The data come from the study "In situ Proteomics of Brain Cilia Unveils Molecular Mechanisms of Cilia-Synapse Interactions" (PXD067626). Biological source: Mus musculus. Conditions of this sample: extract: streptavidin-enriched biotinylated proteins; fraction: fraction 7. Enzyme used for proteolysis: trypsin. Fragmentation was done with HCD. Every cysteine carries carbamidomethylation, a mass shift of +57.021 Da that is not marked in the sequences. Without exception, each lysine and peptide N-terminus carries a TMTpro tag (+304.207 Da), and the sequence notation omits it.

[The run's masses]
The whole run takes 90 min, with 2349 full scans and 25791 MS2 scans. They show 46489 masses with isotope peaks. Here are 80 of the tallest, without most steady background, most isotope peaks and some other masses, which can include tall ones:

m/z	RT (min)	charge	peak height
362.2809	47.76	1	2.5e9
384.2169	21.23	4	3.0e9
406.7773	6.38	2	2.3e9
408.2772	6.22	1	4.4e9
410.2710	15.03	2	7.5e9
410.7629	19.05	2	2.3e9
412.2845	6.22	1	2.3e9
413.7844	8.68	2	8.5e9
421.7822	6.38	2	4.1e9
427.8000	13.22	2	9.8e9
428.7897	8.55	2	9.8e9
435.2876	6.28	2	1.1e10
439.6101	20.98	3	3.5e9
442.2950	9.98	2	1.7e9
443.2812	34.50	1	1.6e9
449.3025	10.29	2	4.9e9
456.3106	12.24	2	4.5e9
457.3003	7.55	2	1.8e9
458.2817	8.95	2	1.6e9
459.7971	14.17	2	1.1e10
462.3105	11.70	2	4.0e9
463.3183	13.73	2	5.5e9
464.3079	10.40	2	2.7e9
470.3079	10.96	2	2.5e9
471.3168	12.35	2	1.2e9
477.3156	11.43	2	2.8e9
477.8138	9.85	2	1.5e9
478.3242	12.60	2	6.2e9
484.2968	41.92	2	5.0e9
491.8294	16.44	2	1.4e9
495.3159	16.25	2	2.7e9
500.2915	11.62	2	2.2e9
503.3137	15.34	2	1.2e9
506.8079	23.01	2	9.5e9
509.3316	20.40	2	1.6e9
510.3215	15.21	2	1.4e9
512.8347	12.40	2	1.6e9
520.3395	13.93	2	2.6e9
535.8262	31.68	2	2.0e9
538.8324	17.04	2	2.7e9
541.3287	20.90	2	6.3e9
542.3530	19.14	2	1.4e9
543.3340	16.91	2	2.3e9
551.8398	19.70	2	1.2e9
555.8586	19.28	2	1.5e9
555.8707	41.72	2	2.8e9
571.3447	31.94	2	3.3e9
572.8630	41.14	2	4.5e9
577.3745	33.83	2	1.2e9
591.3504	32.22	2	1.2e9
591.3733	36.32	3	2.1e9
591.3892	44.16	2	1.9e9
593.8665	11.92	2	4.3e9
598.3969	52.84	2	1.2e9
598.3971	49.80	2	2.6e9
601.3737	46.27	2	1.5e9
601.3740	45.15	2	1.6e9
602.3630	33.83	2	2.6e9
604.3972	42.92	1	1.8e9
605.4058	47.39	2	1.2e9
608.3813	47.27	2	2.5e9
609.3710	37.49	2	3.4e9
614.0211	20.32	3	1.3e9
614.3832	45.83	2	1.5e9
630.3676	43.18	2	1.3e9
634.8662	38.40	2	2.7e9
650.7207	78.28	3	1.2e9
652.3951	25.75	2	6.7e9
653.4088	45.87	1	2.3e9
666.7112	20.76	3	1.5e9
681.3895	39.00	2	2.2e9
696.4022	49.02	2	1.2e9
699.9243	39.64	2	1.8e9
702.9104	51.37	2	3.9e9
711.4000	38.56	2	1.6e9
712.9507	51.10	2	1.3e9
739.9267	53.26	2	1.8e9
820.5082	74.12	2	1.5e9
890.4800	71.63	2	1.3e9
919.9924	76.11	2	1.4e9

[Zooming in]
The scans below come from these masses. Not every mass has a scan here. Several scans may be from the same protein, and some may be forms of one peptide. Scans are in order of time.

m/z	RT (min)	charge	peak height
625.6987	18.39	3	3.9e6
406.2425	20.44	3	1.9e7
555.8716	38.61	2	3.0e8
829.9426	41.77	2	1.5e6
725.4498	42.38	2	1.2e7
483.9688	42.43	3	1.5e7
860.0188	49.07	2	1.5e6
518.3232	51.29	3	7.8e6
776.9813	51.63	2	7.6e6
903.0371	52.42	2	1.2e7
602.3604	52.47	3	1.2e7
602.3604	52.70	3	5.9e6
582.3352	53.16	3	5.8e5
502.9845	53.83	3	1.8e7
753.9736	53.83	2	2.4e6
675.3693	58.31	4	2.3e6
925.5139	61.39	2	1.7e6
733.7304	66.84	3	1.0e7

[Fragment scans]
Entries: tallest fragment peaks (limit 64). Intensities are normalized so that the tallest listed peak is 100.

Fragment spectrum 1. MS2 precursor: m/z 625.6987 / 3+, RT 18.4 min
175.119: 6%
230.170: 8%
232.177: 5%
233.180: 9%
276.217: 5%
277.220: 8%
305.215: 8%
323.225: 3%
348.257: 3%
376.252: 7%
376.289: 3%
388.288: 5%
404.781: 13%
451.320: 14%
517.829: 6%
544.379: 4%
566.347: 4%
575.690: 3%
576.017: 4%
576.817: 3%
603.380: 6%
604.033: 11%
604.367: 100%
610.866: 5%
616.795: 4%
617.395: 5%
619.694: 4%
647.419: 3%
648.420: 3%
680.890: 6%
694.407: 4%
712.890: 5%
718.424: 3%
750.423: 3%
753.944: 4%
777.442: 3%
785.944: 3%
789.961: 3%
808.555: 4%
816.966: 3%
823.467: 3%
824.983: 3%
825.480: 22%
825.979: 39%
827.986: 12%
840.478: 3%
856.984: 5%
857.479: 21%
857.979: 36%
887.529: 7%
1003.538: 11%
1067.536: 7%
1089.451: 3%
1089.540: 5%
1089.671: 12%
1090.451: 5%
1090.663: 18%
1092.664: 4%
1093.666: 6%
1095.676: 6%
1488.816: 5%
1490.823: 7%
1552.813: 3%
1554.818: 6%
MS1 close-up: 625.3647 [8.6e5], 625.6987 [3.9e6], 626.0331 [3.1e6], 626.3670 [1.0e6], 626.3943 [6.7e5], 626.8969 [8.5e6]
Peak identities: {"cleaved tag": 305.215, "a1": 348.257, "b1": 376.252, "b2^2+": 404.781, "y1": 451.320, "b4^2+": 517.829, "y2": 566.347, "parent-CH4SO^3+": 604.367, "parent-H2O^3+": 619.694, "y3": 694.407, "b7^2+": 712.890, "y7-CH4SO^2+": 718.424, "y7^2+": 750.423, "y4-CH4SO": 777.442, "b2": 808.555, "y6-CH4SO": 1003.538, "y6": 1067.536}
Sequence: AKPEM[Oxidation]QDK (probable, 90%)
Protein: Intersectin-1 (Itsn1, Q9Z0R4)

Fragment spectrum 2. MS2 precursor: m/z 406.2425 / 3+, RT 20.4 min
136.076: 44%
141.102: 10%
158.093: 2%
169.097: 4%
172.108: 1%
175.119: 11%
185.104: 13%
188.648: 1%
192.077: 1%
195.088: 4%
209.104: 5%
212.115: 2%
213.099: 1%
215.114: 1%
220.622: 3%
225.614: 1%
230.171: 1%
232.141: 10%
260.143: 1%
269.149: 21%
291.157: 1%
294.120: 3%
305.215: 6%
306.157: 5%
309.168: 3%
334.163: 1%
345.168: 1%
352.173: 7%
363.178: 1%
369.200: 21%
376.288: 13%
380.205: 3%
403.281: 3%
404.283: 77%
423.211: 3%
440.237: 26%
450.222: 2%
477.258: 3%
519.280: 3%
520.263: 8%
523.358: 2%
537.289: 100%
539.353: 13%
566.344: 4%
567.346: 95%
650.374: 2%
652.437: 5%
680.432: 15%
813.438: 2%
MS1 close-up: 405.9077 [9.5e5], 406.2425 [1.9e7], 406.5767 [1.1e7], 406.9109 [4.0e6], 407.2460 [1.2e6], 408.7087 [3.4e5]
Peak identities: {"immonium Y": 136.076, "internal PA-CO": 141.102, "y1-NH3": 158.093, "internal PA": 169.097, "y1": 175.119, "y3^2+": 185.104, "internal HG": 195.088, "internal AH": 209.104, "y2-NH3": 215.114, "y4^2+": 220.622, "y2": 232.141, "y5^2+": 269.149, "cleaved tag": 305.215, "internal PAH": 306.157, "y3-NH3": 352.173, "internal PAHG": 363.178, "y3": 369.200, "a1": 376.288, "b1": 404.283, "y4-NH3": 423.211, "y4": 440.237, "y5-NH3": 520.263, "y5": 537.289, "a2": 539.353, "b2": 567.346, "y6": 650.374, "a3": 652.437, "b3": 680.432, "y7": 813.438}
Sequence: VYIPAHGR (confident, 99%)
Protein: WD repeat-containing protein 7 (Wdr7, Q920I9)

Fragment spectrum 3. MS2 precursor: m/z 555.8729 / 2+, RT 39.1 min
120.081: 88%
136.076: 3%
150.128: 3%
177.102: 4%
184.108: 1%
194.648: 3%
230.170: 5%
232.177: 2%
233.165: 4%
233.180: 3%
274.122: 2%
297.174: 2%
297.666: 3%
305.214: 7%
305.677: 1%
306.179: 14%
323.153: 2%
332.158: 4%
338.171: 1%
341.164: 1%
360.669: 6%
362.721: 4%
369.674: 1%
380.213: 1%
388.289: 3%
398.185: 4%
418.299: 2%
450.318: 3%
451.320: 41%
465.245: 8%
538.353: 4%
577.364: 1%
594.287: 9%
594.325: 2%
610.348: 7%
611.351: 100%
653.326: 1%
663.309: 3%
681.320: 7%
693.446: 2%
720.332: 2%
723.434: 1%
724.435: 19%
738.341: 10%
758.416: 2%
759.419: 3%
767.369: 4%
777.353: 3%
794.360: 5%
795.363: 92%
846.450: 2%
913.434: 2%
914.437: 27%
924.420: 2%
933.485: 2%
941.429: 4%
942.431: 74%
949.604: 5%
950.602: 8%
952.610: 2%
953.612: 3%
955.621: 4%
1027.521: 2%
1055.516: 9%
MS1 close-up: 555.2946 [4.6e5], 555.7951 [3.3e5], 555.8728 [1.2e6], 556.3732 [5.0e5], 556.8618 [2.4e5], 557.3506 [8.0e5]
Peak identities: nothing assigned
Sequence: no peptide assigned

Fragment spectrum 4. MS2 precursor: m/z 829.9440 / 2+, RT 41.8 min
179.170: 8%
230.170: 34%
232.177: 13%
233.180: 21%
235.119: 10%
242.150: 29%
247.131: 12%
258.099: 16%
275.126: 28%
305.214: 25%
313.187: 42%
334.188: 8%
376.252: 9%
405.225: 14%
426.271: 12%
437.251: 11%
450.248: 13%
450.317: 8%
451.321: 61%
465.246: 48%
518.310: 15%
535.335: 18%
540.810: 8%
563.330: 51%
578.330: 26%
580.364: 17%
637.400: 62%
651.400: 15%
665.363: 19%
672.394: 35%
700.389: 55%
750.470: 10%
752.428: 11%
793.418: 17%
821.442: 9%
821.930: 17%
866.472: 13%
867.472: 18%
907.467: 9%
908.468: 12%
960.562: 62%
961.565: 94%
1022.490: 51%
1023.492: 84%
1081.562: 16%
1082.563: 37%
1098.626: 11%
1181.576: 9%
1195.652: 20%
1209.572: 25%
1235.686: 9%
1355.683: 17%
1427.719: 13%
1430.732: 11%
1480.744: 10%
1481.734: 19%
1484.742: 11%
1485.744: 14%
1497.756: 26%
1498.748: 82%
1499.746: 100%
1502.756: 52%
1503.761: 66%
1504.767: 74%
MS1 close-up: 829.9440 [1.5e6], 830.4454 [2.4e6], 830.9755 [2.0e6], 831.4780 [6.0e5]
Peak identities: {"cleaved tag": 305.214, "a1": 437.251, "y1": 451.321, "b1": 465.246, "b2": 578.330, "y2": 637.400, "b3": 665.363, "y3": 752.428, "b4": 793.418, "y4": 866.472, "b5": 907.467, "b6": 1022.490, "y6": 1081.562}
Sequence: CLSQNDWK (confident, 99%)
Protein: DCN1-like protein 1 (Dcun1d1, Q9QZ73)

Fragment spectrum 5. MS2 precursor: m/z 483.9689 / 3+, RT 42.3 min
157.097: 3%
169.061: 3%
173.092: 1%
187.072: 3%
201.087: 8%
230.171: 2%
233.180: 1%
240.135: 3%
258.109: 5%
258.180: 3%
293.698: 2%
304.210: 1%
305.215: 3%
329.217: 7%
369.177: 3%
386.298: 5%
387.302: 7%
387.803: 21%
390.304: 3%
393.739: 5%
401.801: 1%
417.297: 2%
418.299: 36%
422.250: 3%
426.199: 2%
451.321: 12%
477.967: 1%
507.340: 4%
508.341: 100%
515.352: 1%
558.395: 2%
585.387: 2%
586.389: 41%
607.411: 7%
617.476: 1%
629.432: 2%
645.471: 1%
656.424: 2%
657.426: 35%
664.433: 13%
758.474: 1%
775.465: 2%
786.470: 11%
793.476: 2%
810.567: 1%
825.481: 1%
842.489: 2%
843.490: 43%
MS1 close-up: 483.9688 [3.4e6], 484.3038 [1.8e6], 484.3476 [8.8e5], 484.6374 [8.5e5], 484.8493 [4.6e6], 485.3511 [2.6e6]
Peak identities: {"internal GV": 157.097, "internal EG-H2O": 169.061, "internal AE-CO": 173.092, "internal EG": 187.072, "internal AE": 201.087, "internal PAA": 240.135, "internal AEG": 258.109, "y3^2+": 304.210, "cleaved tag": 305.215, "internal PAAE": 369.177, "a1": 390.304, "b1": 418.299, "internal PAAEG": 426.199, "y1": 451.321, "parent-H2O^3+": 477.967, "y2": 508.341, "b2": 515.352, "a3": 558.395, "b3": 586.389, "y3": 607.411, "a4": 629.432, "b4": 657.426, "y4": 664.433, "a5": 758.474, "y5-H2O": 775.465, "b5": 786.470, "y5": 793.476, "b6-H2O": 825.481, "b6": 843.490}
Sequence: LPAAEGVGK (confident, 99%)
Protein: WD repeat-containing protein 7 (Wdr7, Q920I9)

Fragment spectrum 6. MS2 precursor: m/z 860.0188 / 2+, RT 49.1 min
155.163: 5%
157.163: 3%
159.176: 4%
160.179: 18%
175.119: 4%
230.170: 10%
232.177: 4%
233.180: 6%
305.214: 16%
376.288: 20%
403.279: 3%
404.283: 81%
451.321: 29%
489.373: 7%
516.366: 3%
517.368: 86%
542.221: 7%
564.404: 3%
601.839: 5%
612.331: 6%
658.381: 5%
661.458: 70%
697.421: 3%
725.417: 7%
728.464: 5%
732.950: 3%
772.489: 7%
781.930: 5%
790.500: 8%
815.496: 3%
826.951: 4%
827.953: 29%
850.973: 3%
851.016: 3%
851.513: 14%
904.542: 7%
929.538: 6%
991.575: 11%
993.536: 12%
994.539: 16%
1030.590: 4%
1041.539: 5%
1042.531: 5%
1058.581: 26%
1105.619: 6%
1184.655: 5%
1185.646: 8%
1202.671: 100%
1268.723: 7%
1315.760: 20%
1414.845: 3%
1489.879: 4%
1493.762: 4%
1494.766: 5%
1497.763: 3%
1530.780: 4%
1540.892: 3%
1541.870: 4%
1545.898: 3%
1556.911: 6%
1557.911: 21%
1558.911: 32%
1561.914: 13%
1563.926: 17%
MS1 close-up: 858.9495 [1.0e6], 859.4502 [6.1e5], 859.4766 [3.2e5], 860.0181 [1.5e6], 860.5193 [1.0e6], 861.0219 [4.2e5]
Peak identities: {"cleaved tag": 305.214, "a1": 376.288, "b1": 404.283, "y1": 451.321, "a2": 489.373, "b2": 517.368, "internal PNSNE": 542.221, "y2": 564.404, "y8^2+": 601.839, "y9^2+": 658.381, "y3": 661.458, "b4": 728.464, "y4-H2O": 772.489, "y4": 790.500, "b5": 815.496, "parent-H2O^2+": 851.016, "parent-NH3^2+": 851.513, "y5": 904.542, "b6": 929.538, "y6": 991.575, "a7": 1030.590, "b7": 1058.581, "y7": 1105.619, "y8-H2O": 1184.655, "y8-NH3": 1185.646, "y8": 1202.671, "b9": 1268.723, "y9": 1315.760}
Sequence: VIPNSNEPLK (confident, 99%)
Protein: WD repeat-containing protein 7 (Wdr7, Q920I9)

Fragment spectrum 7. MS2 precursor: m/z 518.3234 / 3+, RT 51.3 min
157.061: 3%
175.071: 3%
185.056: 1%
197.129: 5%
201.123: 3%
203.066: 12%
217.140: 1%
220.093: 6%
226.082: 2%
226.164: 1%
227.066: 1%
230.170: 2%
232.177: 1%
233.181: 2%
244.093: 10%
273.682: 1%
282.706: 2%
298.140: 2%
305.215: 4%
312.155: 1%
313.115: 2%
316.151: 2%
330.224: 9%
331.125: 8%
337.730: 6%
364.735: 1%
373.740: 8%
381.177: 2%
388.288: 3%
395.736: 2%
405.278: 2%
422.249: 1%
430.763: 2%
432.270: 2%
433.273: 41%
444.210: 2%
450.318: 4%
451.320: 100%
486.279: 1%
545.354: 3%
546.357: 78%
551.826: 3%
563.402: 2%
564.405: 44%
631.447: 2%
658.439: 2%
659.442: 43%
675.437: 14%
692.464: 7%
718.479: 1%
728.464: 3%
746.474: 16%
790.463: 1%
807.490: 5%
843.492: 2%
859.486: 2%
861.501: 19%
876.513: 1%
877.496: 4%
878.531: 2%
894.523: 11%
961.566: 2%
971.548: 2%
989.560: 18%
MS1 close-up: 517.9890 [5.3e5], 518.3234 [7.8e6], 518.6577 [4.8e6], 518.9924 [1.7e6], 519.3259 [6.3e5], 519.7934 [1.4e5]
Peak identities: {"internal SD-CO": 175.071, "internal SD-H2O": 185.056, "internal LS": 201.123, "internal SD": 203.066, "y1^2+": 226.164, "internal DQ": 244.093, "y2^2+": 282.706, "internal LSD-H2O": 298.140, "cleaved tag": 305.215, "internal SDQ-H2O": 313.115, "internal LSD": 316.151, "internal SDQ": 331.125, "y4-NH3^2+": 395.736, "a1": 405.278, "b1": 433.273, "internal LSDQ": 444.210, "y1": 451.320, "b2": 546.357, "y2": 564.405, "a3": 631.447, "b3": 659.442, "y3-NH3": 675.437, "y3": 692.464, "a4": 718.479, "b4-H2O": 728.464, "b4": 746.474, "y4-NH3": 790.463, "y4": 807.490, "b5-H2O": 843.492, "b5": 861.501, "y5-H2O": 876.513, "y5-NH3": 877.496, "y5": 894.523, "a6": 961.566, "b6-H2O": 971.548, "b6": 989.560}
Sequence: QILSDQLK (confident, 99%)
Protein: Intersectin-1 (Itsn1, Q9Z0R4)

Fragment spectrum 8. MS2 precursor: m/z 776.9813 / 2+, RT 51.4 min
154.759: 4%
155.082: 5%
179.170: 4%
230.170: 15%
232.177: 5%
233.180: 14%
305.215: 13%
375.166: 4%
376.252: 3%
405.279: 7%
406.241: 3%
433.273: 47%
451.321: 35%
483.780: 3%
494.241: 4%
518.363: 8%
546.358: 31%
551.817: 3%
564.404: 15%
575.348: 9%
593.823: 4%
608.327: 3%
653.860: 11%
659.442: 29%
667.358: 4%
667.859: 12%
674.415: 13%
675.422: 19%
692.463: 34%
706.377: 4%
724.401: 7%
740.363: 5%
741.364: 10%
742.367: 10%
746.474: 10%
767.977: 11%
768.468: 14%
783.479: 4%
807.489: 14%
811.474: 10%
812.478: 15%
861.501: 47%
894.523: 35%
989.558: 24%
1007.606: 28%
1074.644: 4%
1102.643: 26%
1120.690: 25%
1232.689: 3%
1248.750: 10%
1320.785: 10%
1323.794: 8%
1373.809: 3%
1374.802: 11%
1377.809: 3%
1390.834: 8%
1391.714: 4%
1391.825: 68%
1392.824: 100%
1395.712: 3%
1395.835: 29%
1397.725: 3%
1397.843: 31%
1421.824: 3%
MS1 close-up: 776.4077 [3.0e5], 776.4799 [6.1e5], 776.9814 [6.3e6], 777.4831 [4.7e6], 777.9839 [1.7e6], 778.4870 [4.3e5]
The same neutral mass as scan 7, at another charge and at about the same time. Shared peaks include scan 7's b4, b5, b6, y1, y2, y3, y4 and y5.
Peak identities: {"cleaved tag": 305.215, "a1": 405.279, "b1": 433.273, "y1": 451.321, "a2": 518.363, "b2": 546.358, "y2": 564.404, "b3": 659.442, "y3": 692.463, "b4": 746.474, "parent-H2O^2+": 767.977, "parent-NH3^2+": 768.468, "y4": 807.489, "b5": 861.501, "y5": 894.523, "b6": 989.558, "y6": 1007.606, "a7": 1074.644, "b7": 1102.643, "y7": 1120.690}
Sequence: QILSDQLK (confident, 99%)
Protein: Intersectin-1 (Itsn1, Q9Z0R4)

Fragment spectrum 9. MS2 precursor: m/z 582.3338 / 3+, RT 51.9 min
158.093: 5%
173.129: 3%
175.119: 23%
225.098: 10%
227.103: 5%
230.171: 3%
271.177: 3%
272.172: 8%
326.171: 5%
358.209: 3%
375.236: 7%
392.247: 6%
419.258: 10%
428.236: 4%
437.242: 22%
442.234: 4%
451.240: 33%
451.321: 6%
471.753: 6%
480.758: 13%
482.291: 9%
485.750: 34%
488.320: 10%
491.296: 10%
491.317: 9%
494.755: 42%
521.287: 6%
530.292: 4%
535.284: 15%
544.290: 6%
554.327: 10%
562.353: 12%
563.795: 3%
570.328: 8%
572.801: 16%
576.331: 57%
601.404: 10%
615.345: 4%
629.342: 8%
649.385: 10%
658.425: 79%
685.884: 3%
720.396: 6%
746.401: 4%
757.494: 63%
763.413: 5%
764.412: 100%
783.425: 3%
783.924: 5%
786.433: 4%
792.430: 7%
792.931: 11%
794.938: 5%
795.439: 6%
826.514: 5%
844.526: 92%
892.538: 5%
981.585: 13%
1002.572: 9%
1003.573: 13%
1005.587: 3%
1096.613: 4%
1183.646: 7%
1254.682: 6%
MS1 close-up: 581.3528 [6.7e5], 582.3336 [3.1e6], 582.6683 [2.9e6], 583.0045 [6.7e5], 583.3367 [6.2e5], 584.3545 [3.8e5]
Peak identities: {"y1-NH3": 158.093, "y1": 175.119, "internal HS": 225.098, "y2-NH3": 271.177, "y3-NH3": 358.209, "y3": 375.236, "b1": 392.247, "b6-H2O^2+": 442.234, "b6^2+": 451.240, "y9-H2O^2+": 482.291, "b7-H2O^2+": 485.750, "y4": 488.320, "y9^2+": 491.296, "b2": 491.317, "b7^2+": 494.755, "b8-H2O^2+": 535.284, "b8^2+": 544.290, "b3": 562.353, "b9-H2O^2+": 563.795, "b9^2+": 572.801, "parent-H2O^3+": 576.331, "y5": 601.404, "b10^2+": 629.342, "b4": 649.385, "y6": 658.425, "b11^2+": 685.884, "b12-H2O^2+": 720.396, "b5-H2O": 746.401, "y7": 757.494, "b5": 764.412, "y8-H2O": 826.514, "y8": 844.526, "y9": 981.585, "y10": 1096.613, "y11": 1183.646, "y12": 1254.682}
Sequence: SVASDHSVGLLSLR (confident, 99%)
Protein: WD repeat-containing protein 7 (Wdr7, Q920I9)

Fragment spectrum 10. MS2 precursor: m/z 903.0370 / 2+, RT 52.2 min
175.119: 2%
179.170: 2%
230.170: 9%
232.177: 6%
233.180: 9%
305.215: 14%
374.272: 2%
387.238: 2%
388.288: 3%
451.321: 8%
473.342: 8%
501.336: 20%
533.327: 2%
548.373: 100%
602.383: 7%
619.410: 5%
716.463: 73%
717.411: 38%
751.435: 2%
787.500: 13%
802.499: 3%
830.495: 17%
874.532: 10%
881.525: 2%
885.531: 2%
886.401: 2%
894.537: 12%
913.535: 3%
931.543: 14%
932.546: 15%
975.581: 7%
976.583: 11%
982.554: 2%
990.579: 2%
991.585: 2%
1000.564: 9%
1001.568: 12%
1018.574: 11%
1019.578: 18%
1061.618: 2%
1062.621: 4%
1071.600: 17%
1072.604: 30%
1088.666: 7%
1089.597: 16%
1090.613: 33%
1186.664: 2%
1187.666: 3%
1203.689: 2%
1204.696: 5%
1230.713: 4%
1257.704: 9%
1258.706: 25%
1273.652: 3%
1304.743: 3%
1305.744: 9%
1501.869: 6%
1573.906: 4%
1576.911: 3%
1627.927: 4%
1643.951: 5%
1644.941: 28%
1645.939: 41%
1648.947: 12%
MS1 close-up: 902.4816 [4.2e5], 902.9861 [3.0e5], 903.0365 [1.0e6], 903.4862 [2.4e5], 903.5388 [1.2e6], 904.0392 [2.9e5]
Peak identities: {"cleaved tag": 305.215, "a1": 374.272, "y1": 451.321, "a2": 473.342, "b2": 501.336, "y2": 548.373, "b3": 602.383, "y3": 619.410, "y4": 716.463, "b4": 717.411, "y5": 787.500, "a5": 802.499, "b5": 830.495, "y6": 874.532, "b6-H2O": 913.535, "b6": 931.543, "b6 isotope": 932.546, "y7": 975.581, "a7": 990.579, "b7-H2O": 1000.564, "b7": 1018.574, "b8-H2O": 1071.600, "y8": 1088.666, "b9": 1186.664, "b9 isotope": 1187.666, "y9": 1203.689, "b10": 1257.704, "y10": 1304.743}
Sequence: PVTDLTSAPAPK (confident, 99%)
Protein: Intersectin-1 (Itsn1, Q9Z0R4)

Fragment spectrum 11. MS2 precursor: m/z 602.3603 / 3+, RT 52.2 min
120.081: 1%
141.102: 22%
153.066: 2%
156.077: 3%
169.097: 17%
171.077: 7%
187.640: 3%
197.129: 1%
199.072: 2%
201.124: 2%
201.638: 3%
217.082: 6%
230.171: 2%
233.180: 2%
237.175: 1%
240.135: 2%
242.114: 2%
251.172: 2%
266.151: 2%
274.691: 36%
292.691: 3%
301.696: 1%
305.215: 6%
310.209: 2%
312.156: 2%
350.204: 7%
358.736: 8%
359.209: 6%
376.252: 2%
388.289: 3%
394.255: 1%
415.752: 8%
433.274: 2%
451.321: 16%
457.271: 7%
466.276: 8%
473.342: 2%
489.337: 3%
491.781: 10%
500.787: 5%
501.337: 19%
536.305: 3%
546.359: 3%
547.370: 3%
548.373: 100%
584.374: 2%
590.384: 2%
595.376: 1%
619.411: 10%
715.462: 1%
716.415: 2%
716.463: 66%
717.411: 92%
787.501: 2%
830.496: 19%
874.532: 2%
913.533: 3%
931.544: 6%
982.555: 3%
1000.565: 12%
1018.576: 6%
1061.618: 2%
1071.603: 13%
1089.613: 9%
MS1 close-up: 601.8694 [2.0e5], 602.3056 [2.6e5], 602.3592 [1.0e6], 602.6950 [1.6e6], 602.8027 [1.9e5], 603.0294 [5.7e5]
Same neutral mass as scan 10, in a different charge state and at about the same time. Recurring here: that scan's b6, b7, y1, y2, y3, y4, y5 and y6.
Peak identities: {"internal AP-CO": 141.102, "internal AP": 169.097, "internal TD-H2O": 199.072, "internal VT": 201.124, "internal TD": 217.082, "internal APA": 240.135, "internal PAP": 266.151, "y2^2+": 274.691, "y3-NH3^2+": 301.696, "cleaved tag": 305.215, "y3^2+": 310.209, "y4^2+": 358.736, "y5^2+": 394.255, "y1": 451.321, "a2": 473.342, "b2": 501.337, "y2": 548.373, "b3-H2O": 584.374, "y3": 619.411, "y4": 716.463, "b4": 717.411, "y5": 787.501, "b5": 830.496, "y6": 874.532, "b6-H2O": 913.533, "b6": 931.544, "b7-H2O": 1000.565, "b7": 1018.576, "a8": 1061.618, "b8-H2O": 1071.603, "b8": 1089.613}
Sequence: PVTDLTSAPAPK (confident, 99%)
Protein: Intersectin-1 (Itsn1, Q9Z0R4)

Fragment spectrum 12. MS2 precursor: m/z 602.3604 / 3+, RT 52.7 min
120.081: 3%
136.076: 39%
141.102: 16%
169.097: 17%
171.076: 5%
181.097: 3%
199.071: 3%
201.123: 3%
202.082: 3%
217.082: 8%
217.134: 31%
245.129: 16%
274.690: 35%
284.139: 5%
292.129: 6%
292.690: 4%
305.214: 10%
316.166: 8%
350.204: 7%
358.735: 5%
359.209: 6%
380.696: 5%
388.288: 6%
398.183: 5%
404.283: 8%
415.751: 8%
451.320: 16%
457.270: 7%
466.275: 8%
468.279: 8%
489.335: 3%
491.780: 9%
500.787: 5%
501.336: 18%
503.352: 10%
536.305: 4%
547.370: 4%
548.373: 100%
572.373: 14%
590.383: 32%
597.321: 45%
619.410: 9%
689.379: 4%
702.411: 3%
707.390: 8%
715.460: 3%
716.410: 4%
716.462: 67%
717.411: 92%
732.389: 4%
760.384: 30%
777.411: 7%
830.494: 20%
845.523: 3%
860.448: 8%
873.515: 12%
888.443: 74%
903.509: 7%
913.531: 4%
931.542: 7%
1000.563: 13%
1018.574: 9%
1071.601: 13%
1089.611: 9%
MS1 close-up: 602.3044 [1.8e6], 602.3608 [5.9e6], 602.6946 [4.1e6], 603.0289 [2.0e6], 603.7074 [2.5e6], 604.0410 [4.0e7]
The same neutral mass as scan 10, in a different charge state and at about the same time. The peaks in common include that scan's b4, b5, b6, b7, y1, y2, y3 and y4.
Peak identities: {"internal AP-CO": 141.102, "internal AP": 169.097, "internal TD-H2O": 199.071, "internal VT": 201.123, "internal TD": 217.082, "y2^2+": 274.690, "cleaved tag": 305.214, "y4^2+": 358.735, "y1": 451.320, "b2": 501.336, "y2": 548.373, "y3": 619.410, "y11^2+": 702.411, "y4": 716.462, "b4": 717.411, "b5": 830.494, "b6-H2O": 913.531, "b6": 931.542, "b7-H2O": 1000.563, "b7": 1018.574, "b8-H2O": 1071.601, "b8": 1089.611}
Sequence: PVTDLTSAPAPK (confident, 99%)
Protein: Intersectin-1 (Itsn1, Q9Z0R4)

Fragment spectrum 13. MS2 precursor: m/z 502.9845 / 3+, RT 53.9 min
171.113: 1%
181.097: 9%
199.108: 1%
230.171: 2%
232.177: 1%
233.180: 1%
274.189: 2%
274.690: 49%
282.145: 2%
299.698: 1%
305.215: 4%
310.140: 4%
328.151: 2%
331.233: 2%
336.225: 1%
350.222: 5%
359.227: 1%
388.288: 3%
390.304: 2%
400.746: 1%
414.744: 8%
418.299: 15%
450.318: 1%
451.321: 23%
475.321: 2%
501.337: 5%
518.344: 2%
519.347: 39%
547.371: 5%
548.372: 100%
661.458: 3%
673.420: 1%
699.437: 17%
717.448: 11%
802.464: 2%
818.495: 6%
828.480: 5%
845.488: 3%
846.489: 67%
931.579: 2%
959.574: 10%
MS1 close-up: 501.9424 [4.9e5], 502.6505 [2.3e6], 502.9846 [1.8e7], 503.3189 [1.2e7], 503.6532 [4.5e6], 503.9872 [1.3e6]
Peak identities: {"internal TP-CO": 171.113, "internal TP-H2O": 181.097, "internal TP": 199.108, "y2^2+": 274.690, "cleaved tag": 305.215, "internal PTE-H2O": 310.140, "internal PTE": 328.151, "y3^2+": 331.233, "a1": 390.304, "b1": 418.299, "y1": 451.321, "b2-H2O": 501.337, "b2": 519.347, "y2": 548.372, "y3": 661.458, "b4-H2O": 699.437, "b4": 717.448, "a5": 818.495, "b5-H2O": 828.480, "b5": 846.489, "a6": 931.579, "b6": 959.574}
Sequence: ITPTELPK (confident, 99%)
Protein: Intersectin-1 (Itsn1, Q9Z0R4)

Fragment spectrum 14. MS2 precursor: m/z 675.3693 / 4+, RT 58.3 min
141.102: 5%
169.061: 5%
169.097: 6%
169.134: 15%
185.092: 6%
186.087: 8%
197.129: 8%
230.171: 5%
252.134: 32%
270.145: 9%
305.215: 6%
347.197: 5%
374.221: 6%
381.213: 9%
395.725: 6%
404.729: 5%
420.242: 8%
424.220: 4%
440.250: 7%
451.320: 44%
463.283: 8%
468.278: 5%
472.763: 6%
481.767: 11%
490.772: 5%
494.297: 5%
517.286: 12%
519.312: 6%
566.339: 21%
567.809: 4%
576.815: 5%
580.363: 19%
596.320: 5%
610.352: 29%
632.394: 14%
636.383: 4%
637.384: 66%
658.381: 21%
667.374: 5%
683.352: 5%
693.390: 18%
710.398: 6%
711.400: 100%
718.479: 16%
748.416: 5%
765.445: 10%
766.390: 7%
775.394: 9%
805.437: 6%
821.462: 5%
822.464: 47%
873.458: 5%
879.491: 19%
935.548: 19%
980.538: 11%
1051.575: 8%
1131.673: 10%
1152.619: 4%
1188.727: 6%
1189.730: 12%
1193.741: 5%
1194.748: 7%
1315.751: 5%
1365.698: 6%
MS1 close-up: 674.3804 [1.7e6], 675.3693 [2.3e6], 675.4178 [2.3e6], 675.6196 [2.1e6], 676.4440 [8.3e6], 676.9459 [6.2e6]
Peak identities: {"internal PA-CO": 141.102, "internal PA": 169.097, "internal PV-CO": 169.134, "internal SP": 185.092, "internal GQ": 186.087, "internal PV": 197.129, "internal TPA-H2O": 252.134, "internal TPA": 270.145, "cleaved tag": 305.215, "y4-H2O^2+": 374.221, "internal PSPV": 381.213, "y1": 451.320, "b2": 463.283, "y6^2+": 468.278, "internal PSPVL": 494.297, "y8^2+": 566.339, "y2": 580.363, "b3": 610.352, "y3": 637.384, "y10^2+": 658.381, "b4-H2O": 693.390, "b4": 711.400, "y4-NH3": 748.416, "y4": 765.445, "y5-NH3": 805.437, "y5": 822.464, "b6": 879.491, "y6": 935.548, "b7": 980.538, "b8": 1051.575, "y8": 1131.673, "b9": 1152.619, "y10": 1315.751, "b12-H2O": 1365.698}
Sequence: SAFTPATATGSSPSPVLGQGEK (confident, 99%)
Protein: Intersectin-1 (Itsn1, Q9Z0R4)

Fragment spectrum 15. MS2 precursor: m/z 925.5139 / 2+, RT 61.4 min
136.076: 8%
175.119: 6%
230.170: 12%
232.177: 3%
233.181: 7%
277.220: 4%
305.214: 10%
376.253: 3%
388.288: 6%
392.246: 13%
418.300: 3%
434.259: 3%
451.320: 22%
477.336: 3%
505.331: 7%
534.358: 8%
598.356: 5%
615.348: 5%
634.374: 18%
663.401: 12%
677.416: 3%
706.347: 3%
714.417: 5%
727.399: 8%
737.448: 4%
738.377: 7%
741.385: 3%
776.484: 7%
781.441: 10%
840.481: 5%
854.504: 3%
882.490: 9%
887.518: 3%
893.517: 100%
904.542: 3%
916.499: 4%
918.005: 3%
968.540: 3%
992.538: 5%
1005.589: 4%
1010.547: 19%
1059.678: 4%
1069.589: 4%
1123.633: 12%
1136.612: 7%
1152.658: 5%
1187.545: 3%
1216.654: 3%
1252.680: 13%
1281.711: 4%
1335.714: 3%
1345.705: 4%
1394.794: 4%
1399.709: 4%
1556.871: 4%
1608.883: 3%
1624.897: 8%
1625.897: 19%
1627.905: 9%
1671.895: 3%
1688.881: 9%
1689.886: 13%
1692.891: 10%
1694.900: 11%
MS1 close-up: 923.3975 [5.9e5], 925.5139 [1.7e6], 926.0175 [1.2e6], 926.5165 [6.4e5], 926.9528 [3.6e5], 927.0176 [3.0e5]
Peak identities: {"cleaved tag": 305.214, "b1": 392.246, "y1": 451.320, "a2": 477.336, "b2": 505.331, "y2-CH4SO": 534.358, "y2": 598.356, "b3": 634.374, "y3-CH4SO": 663.401, "y3": 727.399, "y4-CH4SO": 776.484, "b4": 781.441, "y4": 840.481, "b5": 882.490, "parent-CH4SO^2+": 893.517, "y5-CH4SO": 904.542, "y5": 968.540, "b6-H2O": 992.538, "y6-CH4SO": 1005.589, "b6": 1010.547, "y6": 1069.589, "b7": 1123.633, "y7-CH4SO": 1152.658, "y7": 1216.654, "b8": 1252.680, "b9-CH4SO": 1335.714, "y8": 1345.705, "y9-CH4SO": 1394.794, "b9": 1399.709}
Sequence: SIEFTQIEM[Oxidation]K (confident, 99%)
Protein: Charged multivesicular body protein 6 (Chmp6, P0C0A3)

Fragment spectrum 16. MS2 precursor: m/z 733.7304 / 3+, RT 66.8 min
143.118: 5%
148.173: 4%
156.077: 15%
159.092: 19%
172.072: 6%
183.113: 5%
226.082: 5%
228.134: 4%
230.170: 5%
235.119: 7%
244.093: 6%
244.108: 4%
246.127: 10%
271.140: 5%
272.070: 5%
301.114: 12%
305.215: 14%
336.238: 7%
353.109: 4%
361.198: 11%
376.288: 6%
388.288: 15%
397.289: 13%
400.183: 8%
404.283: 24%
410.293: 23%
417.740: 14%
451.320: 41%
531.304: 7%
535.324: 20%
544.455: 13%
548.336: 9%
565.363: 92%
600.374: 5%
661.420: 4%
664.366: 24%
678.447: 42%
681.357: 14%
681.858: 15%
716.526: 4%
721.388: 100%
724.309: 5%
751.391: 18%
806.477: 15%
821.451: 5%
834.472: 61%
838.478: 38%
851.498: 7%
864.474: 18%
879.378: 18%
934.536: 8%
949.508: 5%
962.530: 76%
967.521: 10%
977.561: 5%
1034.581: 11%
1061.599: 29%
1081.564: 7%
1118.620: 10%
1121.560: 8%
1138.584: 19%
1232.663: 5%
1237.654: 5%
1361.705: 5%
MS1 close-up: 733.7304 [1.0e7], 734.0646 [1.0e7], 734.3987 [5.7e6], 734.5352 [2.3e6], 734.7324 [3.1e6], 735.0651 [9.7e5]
Peak identities: {"internal GN": 172.072, "internal NE-H2O": 226.082, "internal QV": 228.134, "internal NE": 244.093, "internal VGN": 271.140, "internal GNE": 301.114, "cleaved tag": 305.215, "a1": 376.288, "internal VGNE": 400.183, "b1": 404.283, "y1": 451.320, "b2": 535.324, "y2-NH3": 548.336, "y2": 565.363, "y3-NH3": 661.420, "b3": 664.366, "y3": 678.447, "b4": 721.388, "a5": 806.477, "y4-NH3": 821.451, "b5": 834.472, "y4": 838.478, "a6": 934.536, "y5-H2O": 949.508, "b6": 962.530, "y5": 967.521, "b7": 1061.599, "y6": 1081.564, "b8": 1118.620, "y7-NH3": 1121.560, "y7": 1138.584, "b9": 1232.663, "y8": 1237.654, "b10": 1361.705}
Sequence: VMEGLQVGNECLNK (confident, 99%)
Protein: Charged multivesicular body protein 6 (Chmp6, P0C0A3)

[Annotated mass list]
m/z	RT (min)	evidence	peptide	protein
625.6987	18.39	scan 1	AKPEM[Oxidation]QDK	Itsn1
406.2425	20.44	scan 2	VYIPAHGR	Wdr7
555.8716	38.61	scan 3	no label	-
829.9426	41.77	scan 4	CLSQNDWK	Dcun1d1
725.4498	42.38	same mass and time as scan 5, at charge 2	LPAAEGVGK	Wdr7
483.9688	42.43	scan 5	LPAAEGVGK	Wdr7
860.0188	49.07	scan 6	VIPNSNEPLK	Wdr7
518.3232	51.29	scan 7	QILSDQLK	Itsn1
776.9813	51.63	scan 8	QILSDQLK	Itsn1
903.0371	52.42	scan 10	PVTDLTSAPAPK	Itsn1
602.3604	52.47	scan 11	PVTDLTSAPAPK	Itsn1
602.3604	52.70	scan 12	PVTDLTSAPAPK	Itsn1
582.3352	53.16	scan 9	SVASDHSVGLLSLR	Wdr7
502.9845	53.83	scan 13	ITPTELPK	Itsn1
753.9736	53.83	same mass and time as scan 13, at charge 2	ITPTELPK	Itsn1
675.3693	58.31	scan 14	SAFTPATATGSSPSPVLGQGEK	Itsn1
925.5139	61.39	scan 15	SIEFTQIEM[Oxidation]K	Chmp6
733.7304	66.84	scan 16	VMEGLQVGNECLNK	Chmp6

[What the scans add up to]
- Scans 1, 7, 8, 10, 11, 12, 13 and 14: 5 peptides of Intersectin-1 (Itsn1, Q9Z0R4). These scans cover residues 545-552, 695-702, 808-819, 884-905 and 1136-1143 of its 1714 residues.
- Scans 2, 5, 6 and 9: 4 peptides of WD repeat-containing protein 7 (Wdr7, Q920I9). These scans cover residues 399-408, 413-420, 535-548 and 869-877 of its 1489 residues.
- Scans 15 and 16: 2 peptides of Charged multivesicular body protein 6 (Chmp6, P0C0A3). These scans cover residues 90-113 of its 200 residues.